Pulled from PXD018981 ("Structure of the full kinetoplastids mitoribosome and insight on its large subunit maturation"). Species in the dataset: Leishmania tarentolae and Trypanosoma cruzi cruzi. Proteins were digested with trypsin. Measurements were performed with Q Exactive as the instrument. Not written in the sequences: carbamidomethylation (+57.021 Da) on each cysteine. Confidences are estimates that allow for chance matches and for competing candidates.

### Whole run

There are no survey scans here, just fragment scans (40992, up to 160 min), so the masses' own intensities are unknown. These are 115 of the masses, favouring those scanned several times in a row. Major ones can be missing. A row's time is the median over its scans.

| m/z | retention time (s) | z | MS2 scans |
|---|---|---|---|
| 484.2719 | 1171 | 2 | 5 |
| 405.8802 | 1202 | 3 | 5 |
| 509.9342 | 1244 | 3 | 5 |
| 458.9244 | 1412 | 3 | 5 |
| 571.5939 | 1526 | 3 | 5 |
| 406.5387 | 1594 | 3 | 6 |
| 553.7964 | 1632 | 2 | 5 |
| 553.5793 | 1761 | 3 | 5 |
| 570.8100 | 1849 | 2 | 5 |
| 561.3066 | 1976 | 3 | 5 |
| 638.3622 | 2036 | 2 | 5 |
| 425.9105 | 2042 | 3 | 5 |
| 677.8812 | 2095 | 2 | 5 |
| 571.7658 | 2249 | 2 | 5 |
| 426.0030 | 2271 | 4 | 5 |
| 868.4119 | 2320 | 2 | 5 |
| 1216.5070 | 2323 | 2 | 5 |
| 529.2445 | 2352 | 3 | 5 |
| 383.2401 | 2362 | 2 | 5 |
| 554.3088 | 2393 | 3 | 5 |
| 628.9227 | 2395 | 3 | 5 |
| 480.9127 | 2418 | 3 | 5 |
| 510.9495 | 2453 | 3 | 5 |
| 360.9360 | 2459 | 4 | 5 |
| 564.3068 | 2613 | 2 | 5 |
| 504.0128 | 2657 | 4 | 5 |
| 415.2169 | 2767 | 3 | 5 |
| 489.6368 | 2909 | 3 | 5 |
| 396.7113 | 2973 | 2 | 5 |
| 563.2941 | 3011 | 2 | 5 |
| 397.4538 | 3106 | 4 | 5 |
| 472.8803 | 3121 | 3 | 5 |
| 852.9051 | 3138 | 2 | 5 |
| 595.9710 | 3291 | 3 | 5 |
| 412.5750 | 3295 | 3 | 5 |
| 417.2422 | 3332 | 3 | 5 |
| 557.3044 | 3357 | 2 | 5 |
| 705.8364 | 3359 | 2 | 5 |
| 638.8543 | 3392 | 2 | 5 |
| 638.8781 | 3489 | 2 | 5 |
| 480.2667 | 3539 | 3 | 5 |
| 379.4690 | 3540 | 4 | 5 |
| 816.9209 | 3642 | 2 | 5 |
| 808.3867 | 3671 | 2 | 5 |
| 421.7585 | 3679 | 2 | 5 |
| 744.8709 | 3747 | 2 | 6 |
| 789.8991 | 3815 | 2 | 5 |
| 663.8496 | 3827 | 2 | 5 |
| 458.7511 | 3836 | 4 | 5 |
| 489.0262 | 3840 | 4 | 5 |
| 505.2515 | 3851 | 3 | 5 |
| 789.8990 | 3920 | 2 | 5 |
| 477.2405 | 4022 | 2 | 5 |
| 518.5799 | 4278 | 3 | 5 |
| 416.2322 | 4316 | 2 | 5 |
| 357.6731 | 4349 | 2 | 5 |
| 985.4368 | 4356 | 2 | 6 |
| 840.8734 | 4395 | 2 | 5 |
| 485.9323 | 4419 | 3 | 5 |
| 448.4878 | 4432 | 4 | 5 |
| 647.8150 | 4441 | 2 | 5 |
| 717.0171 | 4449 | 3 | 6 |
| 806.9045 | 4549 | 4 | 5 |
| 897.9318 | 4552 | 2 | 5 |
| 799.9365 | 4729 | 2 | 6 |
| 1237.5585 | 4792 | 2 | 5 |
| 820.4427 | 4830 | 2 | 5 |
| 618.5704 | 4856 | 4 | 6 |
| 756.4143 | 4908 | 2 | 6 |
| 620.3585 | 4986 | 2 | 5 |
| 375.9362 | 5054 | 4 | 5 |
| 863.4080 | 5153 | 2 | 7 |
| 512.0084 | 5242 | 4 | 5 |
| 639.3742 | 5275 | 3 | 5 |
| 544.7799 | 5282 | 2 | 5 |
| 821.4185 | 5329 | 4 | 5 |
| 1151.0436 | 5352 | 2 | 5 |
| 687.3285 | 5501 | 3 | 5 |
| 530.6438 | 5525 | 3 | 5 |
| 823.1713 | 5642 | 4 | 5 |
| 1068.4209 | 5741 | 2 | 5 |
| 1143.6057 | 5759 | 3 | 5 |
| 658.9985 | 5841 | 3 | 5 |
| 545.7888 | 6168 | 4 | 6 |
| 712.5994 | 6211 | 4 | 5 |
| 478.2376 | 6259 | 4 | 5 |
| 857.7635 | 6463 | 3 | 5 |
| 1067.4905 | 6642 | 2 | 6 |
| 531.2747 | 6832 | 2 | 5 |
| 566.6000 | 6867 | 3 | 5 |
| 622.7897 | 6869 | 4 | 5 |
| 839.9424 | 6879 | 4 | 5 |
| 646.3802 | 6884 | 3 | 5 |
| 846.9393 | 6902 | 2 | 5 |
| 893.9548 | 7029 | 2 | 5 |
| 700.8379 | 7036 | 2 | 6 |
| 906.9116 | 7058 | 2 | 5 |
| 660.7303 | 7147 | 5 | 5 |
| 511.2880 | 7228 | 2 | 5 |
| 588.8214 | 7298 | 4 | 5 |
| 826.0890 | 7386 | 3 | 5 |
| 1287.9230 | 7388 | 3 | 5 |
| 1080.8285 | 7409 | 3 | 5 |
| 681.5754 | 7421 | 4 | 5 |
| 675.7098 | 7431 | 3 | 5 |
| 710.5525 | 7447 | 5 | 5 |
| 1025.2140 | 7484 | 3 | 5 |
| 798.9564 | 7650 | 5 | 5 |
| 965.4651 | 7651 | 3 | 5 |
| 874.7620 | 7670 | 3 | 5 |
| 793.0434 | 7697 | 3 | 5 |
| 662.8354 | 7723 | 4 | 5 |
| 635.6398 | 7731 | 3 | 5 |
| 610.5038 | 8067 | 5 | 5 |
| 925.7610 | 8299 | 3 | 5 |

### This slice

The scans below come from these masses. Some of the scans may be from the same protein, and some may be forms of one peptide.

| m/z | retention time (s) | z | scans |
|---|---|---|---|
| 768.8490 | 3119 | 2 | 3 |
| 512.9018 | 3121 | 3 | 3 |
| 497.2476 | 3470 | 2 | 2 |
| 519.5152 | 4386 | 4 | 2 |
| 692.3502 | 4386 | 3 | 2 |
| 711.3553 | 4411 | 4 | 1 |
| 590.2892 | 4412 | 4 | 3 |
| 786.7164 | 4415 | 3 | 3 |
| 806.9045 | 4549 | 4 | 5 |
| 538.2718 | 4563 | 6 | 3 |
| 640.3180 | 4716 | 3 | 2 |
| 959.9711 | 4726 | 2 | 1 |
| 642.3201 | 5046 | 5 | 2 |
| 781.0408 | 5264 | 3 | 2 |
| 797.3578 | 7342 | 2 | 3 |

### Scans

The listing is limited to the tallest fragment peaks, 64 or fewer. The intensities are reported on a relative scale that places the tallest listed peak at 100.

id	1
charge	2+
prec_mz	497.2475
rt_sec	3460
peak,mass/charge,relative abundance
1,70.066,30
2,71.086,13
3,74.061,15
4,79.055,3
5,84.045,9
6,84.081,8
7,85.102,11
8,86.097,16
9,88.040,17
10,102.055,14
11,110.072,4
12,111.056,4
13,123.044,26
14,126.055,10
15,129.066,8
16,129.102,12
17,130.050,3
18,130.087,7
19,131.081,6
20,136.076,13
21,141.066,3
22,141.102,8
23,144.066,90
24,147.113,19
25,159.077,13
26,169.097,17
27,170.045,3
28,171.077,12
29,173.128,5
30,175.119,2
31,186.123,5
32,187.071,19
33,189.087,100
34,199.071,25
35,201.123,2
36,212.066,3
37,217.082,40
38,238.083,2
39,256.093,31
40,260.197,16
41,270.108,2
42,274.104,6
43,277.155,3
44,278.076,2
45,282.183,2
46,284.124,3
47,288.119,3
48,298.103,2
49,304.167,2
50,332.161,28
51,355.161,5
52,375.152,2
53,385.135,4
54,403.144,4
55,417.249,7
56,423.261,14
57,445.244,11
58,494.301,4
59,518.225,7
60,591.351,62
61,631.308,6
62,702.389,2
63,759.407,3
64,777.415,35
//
Best hit: DTGEPAYLK
Estimated confidence: 99%
Alternative assignments: none in contention
Protein: C2H2-type domain-containing protein (LtaPh_2903700, A0A640KKP7)
Interpreted peaks:
immonium P 70.066
immonium T 74.061
immonium E-H2O 84.045
immonium K-NH3 84.081
immonium L/I 86.097
a1 88.040
immonium E 102.055
y1-H2O 129.102
y1-NH3 130.087
int. TG-CO 131.081
immonium Y 136.076
int. TG-H2O 141.066
int. PA-CO 141.102
y1 147.113
int. TG 159.077
int. PA 169.097
int. GE 187.071
a2 189.087
b2-H2O 199.071
b2 217.082
b3-H2O 256.093
y2 260.197
int. TGE-H2O 270.108
b3 274.104
int. YL 277.155
int. GEP 284.124
int. TGE 288.119
int. PAY 332.161
int. GEPA 355.161
a4 375.152
b4-H2O 385.135
b4 403.144
y3 423.261
int. PAYL 445.244
y4 494.301
y5 591.351
y6-H2O 702.389
y7-H2O 759.407
y7 777.415

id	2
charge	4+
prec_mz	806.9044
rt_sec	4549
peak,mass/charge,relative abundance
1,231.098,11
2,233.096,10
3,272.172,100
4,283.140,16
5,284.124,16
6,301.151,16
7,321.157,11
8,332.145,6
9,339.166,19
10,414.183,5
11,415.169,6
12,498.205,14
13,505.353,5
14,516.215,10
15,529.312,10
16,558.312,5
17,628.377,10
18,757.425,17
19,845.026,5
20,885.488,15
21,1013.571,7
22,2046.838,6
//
Best hit: QATMTETPTWHRPLQCSSVKQEVKEPR
Estimated confidence: 90%
Alternative assignments: none in contention
Protein: C2H2-type domain-containing protein (LtaPh_2903700, A0A640KKP7)
Interpreted peaks:
int. TE 231.098
int. TM 233.096
y2 272.172
b3-H2O 283.140
b3-NH3 284.124
b3 301.151
int. TET 332.145
b4-H2O 414.183
b4-NH3 415.169
b5-NH3 516.215
y4 529.312
y5 628.377
y6 757.425
y7 885.488
y8 1013.571

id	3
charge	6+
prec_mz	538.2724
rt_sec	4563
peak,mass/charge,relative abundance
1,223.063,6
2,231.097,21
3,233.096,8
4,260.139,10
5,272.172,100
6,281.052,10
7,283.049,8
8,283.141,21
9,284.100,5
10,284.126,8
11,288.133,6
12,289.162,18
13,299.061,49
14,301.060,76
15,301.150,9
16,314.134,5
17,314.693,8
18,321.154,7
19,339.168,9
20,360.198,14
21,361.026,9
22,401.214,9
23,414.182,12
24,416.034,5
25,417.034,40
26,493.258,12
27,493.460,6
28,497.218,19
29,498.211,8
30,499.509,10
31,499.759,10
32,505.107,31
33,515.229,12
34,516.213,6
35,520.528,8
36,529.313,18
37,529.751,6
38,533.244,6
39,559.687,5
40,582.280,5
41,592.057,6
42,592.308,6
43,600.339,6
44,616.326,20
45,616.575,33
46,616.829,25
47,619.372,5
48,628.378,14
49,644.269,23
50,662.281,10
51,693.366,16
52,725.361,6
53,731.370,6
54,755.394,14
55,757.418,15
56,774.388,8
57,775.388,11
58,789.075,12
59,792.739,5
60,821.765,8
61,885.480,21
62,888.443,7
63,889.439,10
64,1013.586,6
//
Same neutral mass as scan 2, in a different charge state and at about the same time. Shared peaks include that scan's b3, y2, y4, y5, y6, y7 and y8.
Best hit: QATMTETPTWHRPLQCSSVKQEVKEPR
Estimated confidence: 99%
Alternative assignments: none in contention
Protein: C2H2-type domain-containing protein (LtaPh_2903700, A0A640KKP7)
Interpreted peaks:
y2 272.172
b3-H2O 283.141
b3-NH3 284.126
b3 301.150
y5++ 314.693
y3 401.214
b4-H2O 414.182
b5-H2O 515.229
b5-NH3 516.213
y4 529.313
b5 533.244
y10++ 600.339
y5 628.378
b6-H2O 644.269
b6 662.281
y17+++ 693.366
y18+++ 755.394
y6 757.418
y19+++ 789.075
y7 885.480
y8 1013.586

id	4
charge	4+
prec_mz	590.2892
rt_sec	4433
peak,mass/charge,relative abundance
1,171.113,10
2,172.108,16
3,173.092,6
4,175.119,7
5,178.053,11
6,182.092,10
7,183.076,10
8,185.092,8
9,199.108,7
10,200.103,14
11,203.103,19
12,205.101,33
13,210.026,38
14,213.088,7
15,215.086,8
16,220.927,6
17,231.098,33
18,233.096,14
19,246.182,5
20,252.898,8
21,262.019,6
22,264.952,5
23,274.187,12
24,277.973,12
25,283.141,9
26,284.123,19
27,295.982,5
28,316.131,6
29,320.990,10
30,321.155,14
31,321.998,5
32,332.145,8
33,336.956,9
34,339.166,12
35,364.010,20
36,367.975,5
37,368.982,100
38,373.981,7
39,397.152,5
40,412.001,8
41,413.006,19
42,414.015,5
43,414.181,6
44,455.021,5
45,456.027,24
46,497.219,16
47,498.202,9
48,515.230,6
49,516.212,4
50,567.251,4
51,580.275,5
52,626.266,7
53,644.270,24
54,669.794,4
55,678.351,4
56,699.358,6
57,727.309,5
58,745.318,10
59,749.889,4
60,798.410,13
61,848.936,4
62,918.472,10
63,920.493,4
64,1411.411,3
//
Best hit: QATMTETPTWHRPLQCSSVK
Estimated confidence: 90%
Alternative assignments: none in contention
Protein: C2H2-type domain-containing protein (LtaPh_2903700, A0A640KKP7)
Interpreted peaks:
a2 172.108
b2-H2O 182.092
b2-NH3 183.076
b2 200.103
y2 246.182
b3-H2O 283.141
b3-NH3 284.123
int. TET 332.145
b4-H2O 414.181
b5-H2O 515.230
b5-NH3 516.212
y5 580.275
b6-H2O 644.270
int. PTWHR 678.351
y11++ 699.358
b7-H2O 745.318
y12++ 749.889
y13++ 798.410
y14++ 848.936
y8 918.472

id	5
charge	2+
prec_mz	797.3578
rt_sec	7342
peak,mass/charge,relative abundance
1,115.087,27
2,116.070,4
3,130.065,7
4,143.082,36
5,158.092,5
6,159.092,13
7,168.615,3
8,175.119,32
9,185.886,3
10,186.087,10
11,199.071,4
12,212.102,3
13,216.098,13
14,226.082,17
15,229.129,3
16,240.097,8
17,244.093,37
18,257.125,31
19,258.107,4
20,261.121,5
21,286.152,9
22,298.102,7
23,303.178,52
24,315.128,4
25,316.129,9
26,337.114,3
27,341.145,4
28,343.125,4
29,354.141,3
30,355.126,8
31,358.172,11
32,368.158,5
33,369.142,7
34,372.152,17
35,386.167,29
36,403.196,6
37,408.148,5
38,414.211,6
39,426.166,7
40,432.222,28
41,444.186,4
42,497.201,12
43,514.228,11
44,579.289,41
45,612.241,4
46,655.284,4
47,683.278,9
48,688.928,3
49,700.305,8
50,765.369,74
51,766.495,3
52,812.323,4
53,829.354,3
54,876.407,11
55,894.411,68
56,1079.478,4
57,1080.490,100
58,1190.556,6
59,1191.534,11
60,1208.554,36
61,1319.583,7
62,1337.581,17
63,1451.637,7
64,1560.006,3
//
Best hit: AANEQWEWFEQR
Estimated confidence: 99%
Alternative assignments: none in contention
Protein: C2H2-type domain-containing protein (LtaPh_2903700, A0A640KKP7)
Interpreted peaks:
a2 115.087
b2 143.082
y1-NH3 158.092
immonium W 159.092
y1 175.119
int. AN 186.087
int. NE-CO 216.098
int. NE-H2O 226.082
a3 229.129
b3-NH3 240.097
int. NE 244.093
b3 257.125
int. EQ 258.107
y2-NH3 286.152
y2 303.178
int. ANE 315.128
int. WE 316.129
int. NEQ-H2O 354.141
a4 358.172
b4-H2O 368.158
b4-NH3 369.142
int. NEQ 372.152
b4 386.167
y3-H2O 414.211
y3 432.222
int. EQW 444.186
b5-NH3 497.201
b5 514.228
y4 579.289
b6-NH3 683.278
b6 700.305
y5 765.369
b7-NH3 812.323
b7 829.354
y6-H2O 876.407
y6 894.411
y7 1080.490
y8-NH3 1191.534
y8 1208.554
y9-H2O 1319.583
y9 1337.581
y10 1451.637

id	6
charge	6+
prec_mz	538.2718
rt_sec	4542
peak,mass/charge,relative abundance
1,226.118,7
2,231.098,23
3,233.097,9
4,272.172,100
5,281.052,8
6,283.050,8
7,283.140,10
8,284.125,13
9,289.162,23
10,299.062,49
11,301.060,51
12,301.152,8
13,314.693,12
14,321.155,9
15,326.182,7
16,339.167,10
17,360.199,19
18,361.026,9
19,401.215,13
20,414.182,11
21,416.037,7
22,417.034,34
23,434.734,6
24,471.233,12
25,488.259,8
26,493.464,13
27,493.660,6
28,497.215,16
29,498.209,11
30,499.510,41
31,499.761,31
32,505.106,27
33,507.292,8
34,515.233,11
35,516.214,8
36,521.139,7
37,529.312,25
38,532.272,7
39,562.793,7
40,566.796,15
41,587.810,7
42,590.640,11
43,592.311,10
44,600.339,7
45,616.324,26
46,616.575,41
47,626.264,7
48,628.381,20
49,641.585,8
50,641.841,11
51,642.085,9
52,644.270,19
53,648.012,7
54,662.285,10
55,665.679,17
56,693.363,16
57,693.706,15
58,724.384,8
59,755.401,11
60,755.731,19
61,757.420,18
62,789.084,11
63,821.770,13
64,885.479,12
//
The same neutral mass as scan 2, at another charge and at about the same time. The peaks in common include that scan's b3, y2, y4, y5, y6 and y7.
Best hit: QATMTETPTWHRPLQCSSVKQEVKEPR
Estimated confidence: 99%
Alternative assignments: none in contention
Protein: C2H2-type domain-containing protein (LtaPh_2903700, A0A640KKP7)
Interpreted peaks:
y2 272.172
b3-H2O 283.140
b3-NH3 284.125
b3 301.152
y5++ 314.693
y3 401.215
b4-H2O 414.182
y7-NH3++ 434.734
y8++ 507.292
b5-H2O 515.233
b5-NH3 516.214
y4 529.312
y10++ 600.339
y5 628.381
b6-H2O 644.270
b6 662.285
y17+++ 693.363
y18+++ 755.401
y18+++ isotope 755.731
y6 757.420
y19+++ 789.084
y7 885.479

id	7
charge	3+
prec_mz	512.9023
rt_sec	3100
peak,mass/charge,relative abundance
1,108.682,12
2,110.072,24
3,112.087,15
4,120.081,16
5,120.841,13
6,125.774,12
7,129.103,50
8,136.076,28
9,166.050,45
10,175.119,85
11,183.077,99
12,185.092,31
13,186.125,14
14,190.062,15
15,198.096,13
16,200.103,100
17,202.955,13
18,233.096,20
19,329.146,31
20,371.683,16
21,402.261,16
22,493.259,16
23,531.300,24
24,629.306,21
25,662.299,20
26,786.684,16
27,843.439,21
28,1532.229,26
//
Best hit: AQEMGCTLDEARR
Estimated confidence: 90%
Alternative assignments: none in contention
Protein: C2H2-type domain-containing protein (LtaPh_2903700, A0A640KKP7)
Interpreted peaks:
immonium R-NH3 112.087
y1 175.119
b2-NH3 183.077
b2 200.103
b3 329.146
y3 402.261
y4 531.300
y5-NH3 629.306
y7-NH3 843.439

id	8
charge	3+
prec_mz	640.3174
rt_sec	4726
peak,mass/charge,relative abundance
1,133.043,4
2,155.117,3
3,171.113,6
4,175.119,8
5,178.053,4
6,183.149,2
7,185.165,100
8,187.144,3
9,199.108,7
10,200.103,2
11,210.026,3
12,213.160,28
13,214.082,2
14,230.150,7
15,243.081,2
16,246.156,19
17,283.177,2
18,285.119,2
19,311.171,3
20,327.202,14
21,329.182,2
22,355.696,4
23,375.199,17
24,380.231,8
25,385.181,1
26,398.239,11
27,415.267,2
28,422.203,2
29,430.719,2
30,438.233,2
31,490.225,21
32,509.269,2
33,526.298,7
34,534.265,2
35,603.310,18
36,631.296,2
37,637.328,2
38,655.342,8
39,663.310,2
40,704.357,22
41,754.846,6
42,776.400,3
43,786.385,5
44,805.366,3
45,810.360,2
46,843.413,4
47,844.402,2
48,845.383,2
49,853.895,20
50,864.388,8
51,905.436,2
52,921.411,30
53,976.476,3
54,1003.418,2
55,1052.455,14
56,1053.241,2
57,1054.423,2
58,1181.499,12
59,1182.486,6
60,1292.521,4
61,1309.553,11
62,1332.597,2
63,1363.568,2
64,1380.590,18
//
Best hit: VLPTKAQEMGCTLDEAR
Estimated confidence: 99%
Alternative assignments: none in contention
Protein: C2H2-type domain-containing protein (LtaPh_2903700, A0A640KKP7)
Interpreted peaks:
immonium C(cam) 133.043
int. PT-CO 171.113
y1 175.119
a2 185.165
int. PT 199.108
int. AQ 200.103
b2 213.160
int. TK 230.150
y2 246.156
int. PTK 327.202
y3 375.199
int. PTKA 398.239
y4 490.225
int. PTKAQ 526.298
y5 603.310
int. PTKAQE 655.342
y6 704.357
y13++ 754.846
y14++ 805.366
y15-NH3++ 845.383
y15++ 853.895
y7 864.388
y8 921.411
y9 1052.455
y10 1181.499
y11-NH3 1292.521
y11 1309.553
y12-NH3 1363.568
y12 1380.590

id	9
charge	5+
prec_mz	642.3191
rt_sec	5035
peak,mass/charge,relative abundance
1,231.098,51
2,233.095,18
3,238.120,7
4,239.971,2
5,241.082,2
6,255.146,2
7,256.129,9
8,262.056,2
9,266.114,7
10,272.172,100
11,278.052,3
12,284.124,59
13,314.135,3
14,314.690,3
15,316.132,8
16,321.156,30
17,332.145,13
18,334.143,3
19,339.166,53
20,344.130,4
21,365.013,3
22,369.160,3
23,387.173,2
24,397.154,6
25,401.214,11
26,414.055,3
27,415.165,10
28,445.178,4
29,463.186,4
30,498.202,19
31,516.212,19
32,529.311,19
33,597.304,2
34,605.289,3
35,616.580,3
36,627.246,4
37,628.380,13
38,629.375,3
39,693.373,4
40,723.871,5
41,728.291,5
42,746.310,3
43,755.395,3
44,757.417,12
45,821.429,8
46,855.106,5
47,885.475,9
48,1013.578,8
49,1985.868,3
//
Relative to scan 6, the neutral mass is about 17.03 Da lighter. Shared peaks include that scan's y3, y4, y5, y5++, y6, y7, y17+++ and y18+++. Moved by the same mass: that scan's b3 to 284.124.
Best hit: [-17.0265]-QATMTETPTWHRPLQCSSVKQEVKEPR
Estimated confidence: 99%
Alternative assignments: none in contention
Protein: C2H2-type domain-containing protein (LtaPh_2903700, A0A640KKP7)
Interpreted peaks:
int. TE 231.098
int. TM 233.095
y2-NH3 255.146
a3 256.129
b3-H2O 266.114
y2 272.172
b3 284.124
int. TET-H2O 314.135
y5++ 314.690
int. TMT-H2O 316.132
int. TET 332.145
int. TMT 334.143
a4 387.173
b4-H2O 397.154
y3 401.214
b4 415.165
int. TMTE 463.186
b5-H2O 498.202
b5 516.212
y4 529.311
b6-H2O 627.246
y5 628.380
y17+++ 693.373
y12++ 723.871
b7-H2O 728.291
b7 746.310
y18+++ 755.395
y6 757.417
y20+++ 821.429
y21+++ 855.106
y7 885.475
y8 1013.578

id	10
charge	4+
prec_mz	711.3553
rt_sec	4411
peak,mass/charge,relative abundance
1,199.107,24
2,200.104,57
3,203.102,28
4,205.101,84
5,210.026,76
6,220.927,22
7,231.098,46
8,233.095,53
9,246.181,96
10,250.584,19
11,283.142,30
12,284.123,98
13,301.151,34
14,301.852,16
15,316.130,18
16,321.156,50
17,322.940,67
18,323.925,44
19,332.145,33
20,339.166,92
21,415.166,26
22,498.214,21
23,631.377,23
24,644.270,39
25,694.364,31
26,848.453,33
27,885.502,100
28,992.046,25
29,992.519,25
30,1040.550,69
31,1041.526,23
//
Against scan 2, this peptide measures about 382.20 Da lighter. The peaks in common include that scan's b3. Shifted by that mass: scan 2's y5 to 246.181 (y2 here), y8 to 631.377 (y5 here).
Best hit: QATMTETPTWHRPLQCSSVKQEVK
Estimated confidence: 90%
Alternative assignments: none in contention
Protein: C2H2-type domain-containing protein (LtaPh_2903700, A0A640KKP7)
Interpreted peaks:
b2 200.104
y2 246.181
b3-H2O 283.142
b3-NH3 284.123
b3 301.151
int. TET 332.145
b4-NH3 415.166
y5 631.377
b6-H2O 644.270
y14++ 848.453
y17++ 1040.550

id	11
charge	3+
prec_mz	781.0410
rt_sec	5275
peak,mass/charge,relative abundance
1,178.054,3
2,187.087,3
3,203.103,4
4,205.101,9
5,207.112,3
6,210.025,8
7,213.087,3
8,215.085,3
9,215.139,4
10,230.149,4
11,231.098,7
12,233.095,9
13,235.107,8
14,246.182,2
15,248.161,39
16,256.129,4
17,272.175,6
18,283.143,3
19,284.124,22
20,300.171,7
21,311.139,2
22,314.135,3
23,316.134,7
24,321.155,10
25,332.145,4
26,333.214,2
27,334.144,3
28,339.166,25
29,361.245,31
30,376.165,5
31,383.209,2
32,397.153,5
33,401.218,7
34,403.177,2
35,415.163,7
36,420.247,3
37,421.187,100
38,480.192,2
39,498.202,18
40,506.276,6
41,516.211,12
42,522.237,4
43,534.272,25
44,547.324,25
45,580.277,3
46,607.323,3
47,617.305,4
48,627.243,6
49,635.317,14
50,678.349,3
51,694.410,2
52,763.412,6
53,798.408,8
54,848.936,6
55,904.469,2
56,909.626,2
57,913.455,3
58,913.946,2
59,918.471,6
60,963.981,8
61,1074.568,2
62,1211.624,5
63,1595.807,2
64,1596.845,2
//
Relative to scan 4, this peptide measures about 17.03 Da lighter. The peaks in common include that scan's y2, y5, y8, y13++ and y14++.
Best hit: [-17.0265]-QATMTETPTWHRPLQCSSVK
Estimated confidence: 99%
Alternative assignments: none in contention
Protein: C2H2-type domain-containing protein (LtaPh_2903700, A0A640KKP7)
Interpreted peaks:
y2 246.182
a3 256.129
b3 284.124
int. TET-H2O 314.135
int. TMT-H2O 316.134
int. TET 332.145
y3 333.214
int. TMT 334.144
b4-H2O 397.153
b4 415.163
y4 420.247
b5-H2O 498.202
b5 516.211
y5 580.277
b6-H2O 627.243
int. PTWHR 678.349
y13++ 798.408
y14++ 848.936
y15++ 913.455
y8 918.471
y16++ 963.981
y9 1074.568
y10 1211.624
y13 1595.807

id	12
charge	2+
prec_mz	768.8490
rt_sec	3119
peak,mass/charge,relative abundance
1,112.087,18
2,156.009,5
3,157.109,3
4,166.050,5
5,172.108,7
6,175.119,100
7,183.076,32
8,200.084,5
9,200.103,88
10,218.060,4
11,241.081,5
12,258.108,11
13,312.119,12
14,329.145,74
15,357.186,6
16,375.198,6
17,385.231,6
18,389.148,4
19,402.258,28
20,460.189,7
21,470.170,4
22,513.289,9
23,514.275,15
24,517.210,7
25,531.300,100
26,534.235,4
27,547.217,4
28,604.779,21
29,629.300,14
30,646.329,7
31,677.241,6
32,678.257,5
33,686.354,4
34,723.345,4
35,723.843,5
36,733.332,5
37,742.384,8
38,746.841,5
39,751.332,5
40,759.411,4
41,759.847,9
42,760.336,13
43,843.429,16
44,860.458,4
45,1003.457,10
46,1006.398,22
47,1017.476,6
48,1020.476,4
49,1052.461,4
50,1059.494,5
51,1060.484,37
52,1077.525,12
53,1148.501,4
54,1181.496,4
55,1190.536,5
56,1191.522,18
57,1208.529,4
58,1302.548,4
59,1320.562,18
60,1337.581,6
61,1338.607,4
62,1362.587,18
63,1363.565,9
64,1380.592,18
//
The same neutral mass as scan 7, in a different charge state and at about the same time. Recurring here: scan 7's b2, b3, y1, y3 and y4.
Best hit: AQEMGCTLDEARR
Estimated confidence: 99%
Alternative assignments: none in contention
Protein: C2H2-type domain-containing protein (LtaPh_2903700, A0A640KKP7)
Interpreted peaks:
immonium R-NH3 112.087
y1-H2O 157.109
a2 172.108
y1 175.119
b2-NH3 183.076
b2 200.103
int. GC 218.060
int. QE 258.108
b3-NH3 312.119
b3 329.145
int. EAR 357.186
y3-NH3 385.231
int. QEM 389.148
y3 402.258
b4 460.189
y4-H2O 513.289
y4-NH3 514.275
b5 517.210
y4 531.300
y10++ 604.779
y5-NH3 629.300
y5 646.329
b6 677.241
y12++ 733.332
y6-NH3 742.384
y6 759.411
precursor-H2O++ 759.847
precursor-NH3++ 760.336
y7-NH3 843.429
y7 860.458
y8-NH3 1003.457
b9 1006.398
y8 1020.476
y9-H2O 1059.494
y9-NH3 1060.484
y9 1077.525
y10-H2O 1190.536
y10-NH3 1191.522
y11-NH3 1320.562
y11 1337.581
b12 1362.587

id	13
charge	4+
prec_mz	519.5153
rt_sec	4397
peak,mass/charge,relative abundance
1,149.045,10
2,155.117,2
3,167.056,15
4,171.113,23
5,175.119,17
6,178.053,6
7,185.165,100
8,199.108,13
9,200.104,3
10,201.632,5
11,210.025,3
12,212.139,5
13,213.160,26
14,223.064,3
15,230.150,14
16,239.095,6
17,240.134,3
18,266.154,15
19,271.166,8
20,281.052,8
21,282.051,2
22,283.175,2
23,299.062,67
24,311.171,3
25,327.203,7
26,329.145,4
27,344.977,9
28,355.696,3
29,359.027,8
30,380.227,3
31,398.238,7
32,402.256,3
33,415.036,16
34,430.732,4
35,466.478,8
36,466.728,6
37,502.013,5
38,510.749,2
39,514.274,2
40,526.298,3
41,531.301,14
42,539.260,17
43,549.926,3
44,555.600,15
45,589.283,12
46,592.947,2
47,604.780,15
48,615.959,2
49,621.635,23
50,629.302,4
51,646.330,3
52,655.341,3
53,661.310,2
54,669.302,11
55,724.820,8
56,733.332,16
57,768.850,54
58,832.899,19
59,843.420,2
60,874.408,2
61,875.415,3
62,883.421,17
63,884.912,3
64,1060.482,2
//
Against scan 8, this peptide measures about 156.10 Da heavier. Recurring here: scan 8's b2 and y1. Shifted by that mass, divided by the ion's charge: scan 8's y2 to 402.256 (y3 here), y3 to 531.301 (y4 here), y4 to 646.330 (y5 here), y13++ to 832.899 (y14++ here), y14++ to 883.421 (y15++ here).
Best hit: VLPTKAQEMGCTLDEARR
Estimated confidence: 99%
Alternative assignments: none in contention
Protein: C2H2-type domain-containing protein (LtaPh_2903700, A0A640KKP7)
Interpreted peaks:
int. PT-CO 171.113
y1 175.119
a2 185.165
int. PT 199.108
int. AQ 200.104
y3++ 201.632
int. TK-H2O 212.139
b2 213.160
int. TK 230.150
y4++ 266.154
int. PTK 327.203
int. AQE 329.145
int. PTKA 398.238
y3 402.256
y7++ 430.732
y16++++ 466.478
y16++++ isotope 466.728
y8++ 510.749
y4-NH3 514.274
int. PTKAQ 526.298
y4 531.301
y9++ 539.260
y14+++ 555.600
y15+++ 589.283
y10++ 604.780
y16+++ 621.635
y5-NH3 629.302
y5 646.330
int. PTKAQE 655.341
y11++ 669.302
y12-NH3++ 724.820
y12++ 733.332
y13++ 768.850
y14++ 832.899
y15-H2O++ 874.408
y15++ 883.421
y9-NH3 1060.482

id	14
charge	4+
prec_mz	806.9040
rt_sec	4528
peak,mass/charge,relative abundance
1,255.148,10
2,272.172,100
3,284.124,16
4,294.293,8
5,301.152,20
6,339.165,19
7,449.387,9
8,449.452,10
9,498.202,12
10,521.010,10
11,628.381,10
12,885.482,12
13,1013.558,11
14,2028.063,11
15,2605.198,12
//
The same neutral mass as scan 6, in a different charge state and at about the same time. Recurring here: that scan's b3, y2, y5 and y7.
Best hit: QATMTETPTWHRPLQCSSVKQEVKEPR
Estimated confidence: 60%
Alternative assignments: none in contention
Protein: C2H2-type domain-containing protein (LtaPh_2903700, A0A640KKP7), if the peptide is right
Interpreted peaks:
y2-NH3 255.148
y2 272.172
b3-NH3 284.124
b3 301.152
y5 628.381
y7 885.482
y8 1013.558

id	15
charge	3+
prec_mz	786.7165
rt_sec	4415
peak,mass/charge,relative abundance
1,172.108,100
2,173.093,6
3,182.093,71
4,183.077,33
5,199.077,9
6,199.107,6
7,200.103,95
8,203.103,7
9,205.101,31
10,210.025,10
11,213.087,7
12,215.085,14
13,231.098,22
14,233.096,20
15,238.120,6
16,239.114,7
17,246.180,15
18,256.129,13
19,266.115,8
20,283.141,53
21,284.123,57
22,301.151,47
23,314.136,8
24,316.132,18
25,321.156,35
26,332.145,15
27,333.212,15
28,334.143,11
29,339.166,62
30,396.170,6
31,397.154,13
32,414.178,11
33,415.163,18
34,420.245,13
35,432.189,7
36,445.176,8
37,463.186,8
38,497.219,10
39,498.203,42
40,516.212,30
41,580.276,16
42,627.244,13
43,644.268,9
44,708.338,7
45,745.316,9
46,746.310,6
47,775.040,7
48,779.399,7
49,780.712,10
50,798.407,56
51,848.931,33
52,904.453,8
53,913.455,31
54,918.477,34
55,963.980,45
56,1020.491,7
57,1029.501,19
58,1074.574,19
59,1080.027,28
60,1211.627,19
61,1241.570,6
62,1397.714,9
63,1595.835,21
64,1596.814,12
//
The same neutral mass as scan 4, at another charge and at about the same time. Recurring here: scan 4's b2, y2, y5, y8, y13++ and y14++.
Best hit: QATMTETPTWHRPLQCSSVK
Estimated confidence: 99%
Alternative assignments: none in contention
Protein: C2H2-type domain-containing protein (LtaPh_2903700, A0A640KKP7)
Interpreted peaks:
a2 172.108
int. AT 173.093
b2-H2O 182.093
b2-NH3 183.077
int. TP 199.107
b2 200.103
int. TE-CO 203.103
int. TM-CO 205.101
int. TE-H2O 213.087
int. TM-H2O 215.085
int. TE 231.098
int. TM 233.096
y2 246.180
b3-H2O 283.141
b3-NH3 284.123
b3 301.151
int. TET-H2O 314.136
int. TMT-H2O 316.132
int. TET 332.145
y3 333.212
int. TMT 334.143
b4-H2O 414.178
b4-NH3 415.163
y4 420.245
b4 432.189
int. TMTE 463.186
b5-NH3 516.212
y5 580.276
b6-H2O 644.268
y6 708.338
b7-H2O 745.316
b7-NH3 746.310
precursor-H2O+++ 780.712
y13++ 798.407
y14++ 848.931
y15-H2O++ 904.453
y15++ 913.455
y8 918.477
y16++ 963.980
y17-H2O++ 1020.491
y17++ 1029.501
y9 1074.574
y18++ 1080.027
y10 1211.627
y11 1397.714
y13 1595.835

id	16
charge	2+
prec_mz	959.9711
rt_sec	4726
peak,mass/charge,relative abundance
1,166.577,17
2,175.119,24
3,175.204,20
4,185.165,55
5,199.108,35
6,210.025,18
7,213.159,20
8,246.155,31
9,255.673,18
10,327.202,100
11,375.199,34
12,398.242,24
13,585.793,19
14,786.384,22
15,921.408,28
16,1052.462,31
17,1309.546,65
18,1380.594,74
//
The same neutral mass as scan 8, in a different charge state and at about the same time. The peaks in common include that scan's b2, y1, y2, y3, y8, y9, y11 and y12.
Best hit: VLPTKAQEMGCTLDEAR
Estimated confidence: 99%
Alternative assignments: none in contention
Protein: C2H2-type domain-containing protein (LtaPh_2903700, A0A640KKP7)
Interpreted peaks:
y1 175.119
a2 185.165
int. PT 199.108
b2 213.159
y2 246.155
int. PTK 327.202
y3 375.199
int. PTKA 398.242
y8 921.408
y9 1052.462
y11 1309.546
y12 1380.594

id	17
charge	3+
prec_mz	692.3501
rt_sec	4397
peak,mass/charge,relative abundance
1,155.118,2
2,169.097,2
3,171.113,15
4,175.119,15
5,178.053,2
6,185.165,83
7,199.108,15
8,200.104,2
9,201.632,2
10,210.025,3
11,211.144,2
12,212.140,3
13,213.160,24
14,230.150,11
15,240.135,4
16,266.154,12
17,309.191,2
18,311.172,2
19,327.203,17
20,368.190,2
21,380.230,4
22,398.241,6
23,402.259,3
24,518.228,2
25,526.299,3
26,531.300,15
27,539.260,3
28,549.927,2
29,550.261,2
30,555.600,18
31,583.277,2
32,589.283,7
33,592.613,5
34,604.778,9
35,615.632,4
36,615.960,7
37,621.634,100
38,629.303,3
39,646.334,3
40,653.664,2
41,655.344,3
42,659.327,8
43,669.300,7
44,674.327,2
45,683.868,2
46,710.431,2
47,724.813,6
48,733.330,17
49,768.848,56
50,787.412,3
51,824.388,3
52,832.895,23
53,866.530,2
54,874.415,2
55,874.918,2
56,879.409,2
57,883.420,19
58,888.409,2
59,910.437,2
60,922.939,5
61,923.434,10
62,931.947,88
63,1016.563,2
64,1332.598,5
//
The same neutral mass as scan 13, at another charge and at about the same time. Recurring here: that scan's y10++, y11++, y12++, y13++, y14++, y15++, y15+++ and y16+++.
Best hit: VLPTKAQEMGCTLDEARR
Estimated confidence: 99%
Alternative assignments: none in contention
Protein: C2H2-type domain-containing protein (LtaPh_2903700, A0A640KKP7)
Interpreted peaks:
int. PT-CO 171.113
y1 175.119
a2 185.165
int. PT 199.108
int. AQ 200.104
y3++ 201.632
int. LP 211.144
int. TK-H2O 212.140
b2 213.160
int. TK 230.150
y4++ 266.154
int. PTK-H2O 309.191
int. PTK 327.203
int. PTKA 398.241
y3 402.259
int. PTKAQ 526.299
y4 531.300
y9++ 539.260
y15+++ 589.283
y10++ 604.778
y16+++ 621.634
y5-NH3 629.303
y5 646.334
int. PTKAQE 655.344
y17+++ 659.327
y11++ 669.300
y12-NH3++ 724.813
y12++ 733.330
y13++ 768.848
y14-NH3++ 824.388
y14++ 832.895
y15-H2O++ 874.415
y15-H2O++ isotope 874.918
y15++ 883.420
y16-H2O++ 922.939
y16-NH3++ 923.434
y16++ 931.947

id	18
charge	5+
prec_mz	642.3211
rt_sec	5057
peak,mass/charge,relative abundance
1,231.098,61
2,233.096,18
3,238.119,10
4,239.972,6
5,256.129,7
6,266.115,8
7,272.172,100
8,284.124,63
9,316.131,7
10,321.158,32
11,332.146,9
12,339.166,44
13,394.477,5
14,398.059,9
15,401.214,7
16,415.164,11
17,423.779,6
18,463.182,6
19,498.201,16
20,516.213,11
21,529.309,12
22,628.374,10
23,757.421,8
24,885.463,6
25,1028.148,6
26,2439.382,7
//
The same precursor as scan 9 and at about the same time. Shared peaks include that scan's b3, b4, b5, y2, y3, y4, y5 and y6.
Best hit: [-17.0265]-QATMTETPTWHRPLQCSSVKQEVKEPR
Estimated confidence: 90%
Alternative assignments: none in contention
Protein: C2H2-type domain-containing protein (LtaPh_2903700, A0A640KKP7)
Interpreted peaks:
int. TE 231.098
int. TM 233.096
a3 256.129
b3-H2O 266.115
y2 272.172
b3 284.124
int. TET 332.146
y3 401.214
b4 415.164
int. TMTE 463.182
b5-H2O 498.201
b5 516.213
y4 529.309
y5 628.374
y6 757.421

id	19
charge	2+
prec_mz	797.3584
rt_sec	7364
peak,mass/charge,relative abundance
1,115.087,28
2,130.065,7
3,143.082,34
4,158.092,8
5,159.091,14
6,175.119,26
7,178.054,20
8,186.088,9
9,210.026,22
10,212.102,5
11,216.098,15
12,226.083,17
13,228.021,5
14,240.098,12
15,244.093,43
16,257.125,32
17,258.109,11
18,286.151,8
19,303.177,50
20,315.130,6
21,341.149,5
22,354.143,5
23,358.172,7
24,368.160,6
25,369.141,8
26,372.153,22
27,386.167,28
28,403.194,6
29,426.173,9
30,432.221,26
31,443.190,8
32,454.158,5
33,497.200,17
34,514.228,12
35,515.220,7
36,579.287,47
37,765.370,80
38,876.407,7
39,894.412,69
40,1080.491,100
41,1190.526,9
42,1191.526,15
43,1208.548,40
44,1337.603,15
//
Same precursor as scan 5 and at about the same time. The peaks in common include scan 5's y2, y3, y4, y5, y6, y7, y8 and y9.
Best hit: AANEQWEWFEQR
Estimated confidence: 99%
Alternative assignments: none in contention
Protein: C2H2-type domain-containing protein (LtaPh_2903700, A0A640KKP7)
Interpreted peaks:
a2 115.087
b2 143.082
y1-NH3 158.092
immonium W 159.091
y1 175.119
int. AN 186.088
int. NE-CO 216.098
int. NE-H2O 226.083
b3-NH3 240.098
int. NE 244.093
b3 257.125
int. EQ 258.109
y2-NH3 286.151
y2 303.177
int. ANE 315.130
int. NEQ-H2O 354.143
a4 358.172
b4-H2O 368.160
b4-NH3 369.141
int. NEQ 372.153
b4 386.167
y3 432.221
int. ANEQ 443.190
b5-NH3 497.200
b5 514.228
y4 579.287
y5 765.370
y6-H2O 876.407
y6 894.412
y7 1080.491
y8-NH3 1191.526
y8 1208.548
y9 1337.603

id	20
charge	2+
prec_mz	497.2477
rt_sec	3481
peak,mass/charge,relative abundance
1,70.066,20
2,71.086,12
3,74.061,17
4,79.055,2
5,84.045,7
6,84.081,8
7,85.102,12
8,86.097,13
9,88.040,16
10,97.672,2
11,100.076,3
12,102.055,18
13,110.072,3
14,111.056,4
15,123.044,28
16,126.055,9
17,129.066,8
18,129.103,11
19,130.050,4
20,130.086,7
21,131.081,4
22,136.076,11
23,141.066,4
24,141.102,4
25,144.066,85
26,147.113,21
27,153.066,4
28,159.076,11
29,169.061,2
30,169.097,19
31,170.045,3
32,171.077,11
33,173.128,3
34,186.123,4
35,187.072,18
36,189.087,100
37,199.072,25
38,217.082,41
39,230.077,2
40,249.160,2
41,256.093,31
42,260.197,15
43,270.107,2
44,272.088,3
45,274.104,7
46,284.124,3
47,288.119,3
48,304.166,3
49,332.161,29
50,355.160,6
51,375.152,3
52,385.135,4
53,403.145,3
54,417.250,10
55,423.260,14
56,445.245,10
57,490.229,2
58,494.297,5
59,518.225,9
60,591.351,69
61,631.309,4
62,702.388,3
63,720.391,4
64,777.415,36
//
The same precursor as scan 1 and at about the same time. Recurring here: that scan's b3, b4, y1, y2, y3, y4, y5 and y7.
Best hit: DTGEPAYLK
Estimated confidence: 99%
Alternative assignments: none in contention
Protein: C2H2-type domain-containing protein (LtaPh_2903700, A0A640KKP7)
Interpreted peaks:
immonium P 70.066
immonium T 74.061
immonium E-H2O 84.045
immonium K-NH3 84.081
immonium L/I 86.097
a1 88.040
immonium E 102.055
y1-H2O 129.103
y1-NH3 130.086
int. TG-CO 131.081
immonium Y 136.076
int. TG-H2O 141.066
int. PA-CO 141.102
y1 147.113
int. TG 159.076
int. GE-H2O 169.061
int. PA 169.097
int. GE 187.072
a2 189.087
b2-H2O 199.072
b2 217.082
b3-H2O 256.093
y2 260.197
int. TGE-H2O 270.107
b3 274.104
int. GEP 284.124
int. TGE 288.119
int. PAY 332.161
int. GEPA 355.160
a4 375.152
b4-H2O 385.135
b4 403.145
y3 423.260
int. PAYL 445.245
y4 494.297
y5 591.351
y6-H2O 702.388
y6 720.391
y7 777.415

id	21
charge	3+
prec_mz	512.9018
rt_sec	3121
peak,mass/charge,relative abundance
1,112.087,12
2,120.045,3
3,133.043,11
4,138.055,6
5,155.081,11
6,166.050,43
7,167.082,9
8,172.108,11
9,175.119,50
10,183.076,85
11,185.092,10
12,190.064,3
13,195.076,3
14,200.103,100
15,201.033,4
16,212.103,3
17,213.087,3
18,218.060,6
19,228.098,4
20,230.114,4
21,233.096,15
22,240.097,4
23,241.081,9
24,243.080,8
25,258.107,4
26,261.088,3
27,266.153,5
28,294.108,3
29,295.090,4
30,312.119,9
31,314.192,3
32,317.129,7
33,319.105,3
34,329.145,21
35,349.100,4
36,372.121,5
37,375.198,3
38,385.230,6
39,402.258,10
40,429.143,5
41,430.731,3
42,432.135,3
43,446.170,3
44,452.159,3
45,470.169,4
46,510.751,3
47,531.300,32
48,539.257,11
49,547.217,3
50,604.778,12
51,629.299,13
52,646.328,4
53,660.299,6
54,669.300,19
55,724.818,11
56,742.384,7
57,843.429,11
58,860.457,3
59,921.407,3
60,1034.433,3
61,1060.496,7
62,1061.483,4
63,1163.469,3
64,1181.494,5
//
Same neutral mass as scan 12, at another charge and at about the same time. Shared peaks include scan 12's b2, b3, y1, y3, y4, y5, y7 and y10++.
Best hit: AQEMGCTLDEARR
Estimated confidence: 99%
Alternative assignments: none in contention
Protein: C2H2-type domain-containing protein (LtaPh_2903700, A0A640KKP7)
Interpreted peaks:
immonium R-NH3 112.087
immonium C(cam) 133.043
a2 172.108
y1 175.119
b2-NH3 183.076
int. GC-CO 190.064
b2 200.103
int. GC 218.060
int. QE-CO 230.114
int. EM-CO 233.096
int. QE-H2O 240.097
int. EM-H2O 243.080
int. QE 258.107
int. EM 261.088
y4++ 266.153
b3-NH3 312.119
y2-NH3 314.192
int. GCT 319.105
b3 329.145
int. MGC 349.100
y3-NH3 385.230
y3 402.258
y7++ 430.731
int. QEMG 446.170
y8++ 510.751
y4 531.300
y9++ 539.257
y10++ 604.778
y5-NH3 629.299
y5 646.328
y11-H2O++ 660.299
y11++ 669.300
y12-NH3++ 724.818
y6-NH3 742.384
y7-NH3 843.429
y7 860.457

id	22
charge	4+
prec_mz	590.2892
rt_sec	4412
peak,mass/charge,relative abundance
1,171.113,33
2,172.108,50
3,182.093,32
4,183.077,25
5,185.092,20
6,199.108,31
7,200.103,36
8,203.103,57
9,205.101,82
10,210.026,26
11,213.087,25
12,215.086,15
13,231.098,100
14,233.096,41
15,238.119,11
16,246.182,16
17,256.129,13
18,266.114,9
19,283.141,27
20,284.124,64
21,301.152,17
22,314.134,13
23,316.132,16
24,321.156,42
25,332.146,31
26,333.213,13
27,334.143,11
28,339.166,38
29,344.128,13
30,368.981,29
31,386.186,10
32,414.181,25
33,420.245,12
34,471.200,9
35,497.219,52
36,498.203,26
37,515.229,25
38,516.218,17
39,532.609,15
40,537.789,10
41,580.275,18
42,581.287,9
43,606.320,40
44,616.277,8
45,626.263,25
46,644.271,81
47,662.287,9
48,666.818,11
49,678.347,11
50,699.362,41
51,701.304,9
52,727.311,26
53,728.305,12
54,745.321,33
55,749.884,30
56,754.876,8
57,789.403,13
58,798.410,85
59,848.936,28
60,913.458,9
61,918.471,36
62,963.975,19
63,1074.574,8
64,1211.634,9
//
Same precursor as scan 4 and at about the same time. Recurring here: scan 4's b2, y2, y5, y8, y11++, y12++, y13++ and y14++.
Best hit: QATMTETPTWHRPLQCSSVK
Estimated confidence: 99%
Alternative assignments: none in contention
Protein: C2H2-type domain-containing protein (LtaPh_2903700, A0A640KKP7)
Interpreted peaks:
int. TP-CO 171.113
a2 172.108
b2-H2O 182.093
b2-NH3 183.077
int. TP 199.108
b2 200.103
int. TE-CO 203.103
int. TM-CO 205.101
int. TE-H2O 213.087
int. TM-H2O 215.086
int. TE 231.098
int. TM 233.096
y2 246.182
b3-H2O 283.141
b3-NH3 284.124
b3 301.152
int. TET-H2O 314.134
int. TMT-H2O 316.132
int. TET 332.146
y3 333.213
int. TMT 334.143
b4-H2O 414.181
y4 420.245
b5-H2O 515.229
b5-NH3 516.218
y13+++ 532.609
y9++ 537.789
y5 580.275
y10++ 606.320
b6-H2O 644.271
b6 662.287
int. PTWHR 678.347
y11++ 699.362
b7-H2O 745.321
y12++ 749.884
y13-H2O++ 789.403
y13++ 798.410
y14++ 848.936
y15++ 913.458
y8 918.471
y16++ 963.975
y9 1074.574
y10 1211.634

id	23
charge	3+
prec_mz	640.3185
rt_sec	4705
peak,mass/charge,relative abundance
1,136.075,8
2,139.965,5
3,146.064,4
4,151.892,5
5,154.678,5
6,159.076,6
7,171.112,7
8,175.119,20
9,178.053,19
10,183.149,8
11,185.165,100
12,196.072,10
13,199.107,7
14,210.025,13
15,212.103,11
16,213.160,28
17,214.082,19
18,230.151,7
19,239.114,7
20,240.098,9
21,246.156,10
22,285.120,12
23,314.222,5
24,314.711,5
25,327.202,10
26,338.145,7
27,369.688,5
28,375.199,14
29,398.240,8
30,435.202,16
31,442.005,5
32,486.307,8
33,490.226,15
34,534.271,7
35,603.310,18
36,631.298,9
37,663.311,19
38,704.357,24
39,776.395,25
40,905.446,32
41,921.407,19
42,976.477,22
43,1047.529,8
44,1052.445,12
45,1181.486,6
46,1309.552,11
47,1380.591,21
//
The same precursor as scan 8 and at about the same time. Recurring here: scan 8's y4, y5, y6, y8, y9, y10, y11 and y12.
Best hit: VLPTKAQEMGCTLDEAR
Estimated confidence: 99%
Alternative assignments: none in contention
Protein: C2H2-type domain-containing protein (LtaPh_2903700, A0A640KKP7)
Interpreted peaks:
int. PT-CO 171.112
y1 175.119
a2 185.165
int. PT 199.107
b2 213.160
int. TK 230.151
y2 246.156
int. PTK 327.202
y3 375.199
int. PTKA 398.240
y4 490.226
y5 603.310
y6 704.357
y8 921.407
y9 1052.445
y10 1181.486
y11 1309.552
y12 1380.591

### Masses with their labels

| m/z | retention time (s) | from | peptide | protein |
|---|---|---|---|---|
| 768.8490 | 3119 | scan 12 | AQEMGCTLDEARR | C2H2-type domain-containing protein (A0A640KKP7) |
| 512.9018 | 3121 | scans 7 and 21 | AQEMGCTLDEARR | C2H2-type domain-containing protein (A0A640KKP7) |
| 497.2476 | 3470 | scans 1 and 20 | DTGEPAYLK | C2H2-type domain-containing protein (A0A640KKP7) |
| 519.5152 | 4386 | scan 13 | VLPTKAQEMGCTLDEARR | C2H2-type domain-containing protein (A0A640KKP7) |
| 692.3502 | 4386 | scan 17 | VLPTKAQEMGCTLDEARR | C2H2-type domain-containing protein (A0A640KKP7) |
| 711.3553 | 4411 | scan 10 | QATMTETPTWHRPLQCSSVKQEVK | C2H2-type domain-containing protein (A0A640KKP7) |
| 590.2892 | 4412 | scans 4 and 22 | QATMTETPTWHRPLQCSSVK | C2H2-type domain-containing protein (A0A640KKP7) |
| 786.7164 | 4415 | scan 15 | QATMTETPTWHRPLQCSSVK | C2H2-type domain-containing protein (A0A640KKP7) |
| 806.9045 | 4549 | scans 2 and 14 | QATMTETPTWHRPLQCSSVKQEVKEPR | C2H2-type domain-containing protein (A0A640KKP7) |
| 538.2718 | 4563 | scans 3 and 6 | QATMTETPTWHRPLQCSSVKQEVKEPR | C2H2-type domain-containing protein (A0A640KKP7) |
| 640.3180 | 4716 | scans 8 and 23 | VLPTKAQEMGCTLDEAR | C2H2-type domain-containing protein (A0A640KKP7) |
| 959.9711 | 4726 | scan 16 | VLPTKAQEMGCTLDEAR | C2H2-type domain-containing protein (A0A640KKP7) |
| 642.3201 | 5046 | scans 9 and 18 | [-17.0265]-QATMTETPTWHRPLQCSSVKQEVKEPR | C2H2-type domain-containing protein (A0A640KKP7) |
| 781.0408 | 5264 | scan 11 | [-17.0265]-QATMTETPTWHRPLQCSSVK | C2H2-type domain-containing protein (A0A640KKP7) |
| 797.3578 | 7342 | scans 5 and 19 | AANEQWEWFEQR | C2H2-type domain-containing protein (A0A640KKP7) |

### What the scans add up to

- Scans 1, 2, 3, 4, 5, 6, 7, 8, 9, 10, 11, 12, 13, 15, 16, 17, 18, 19, 20, 21, 22 and 23: 8 peptides of C2H2-type domain-containing protein (LtaPh_2903700, A0A640KKP7). These scans cover residues 96-134 and 138-164 of its 174 residues. Scan 14 may belong here too.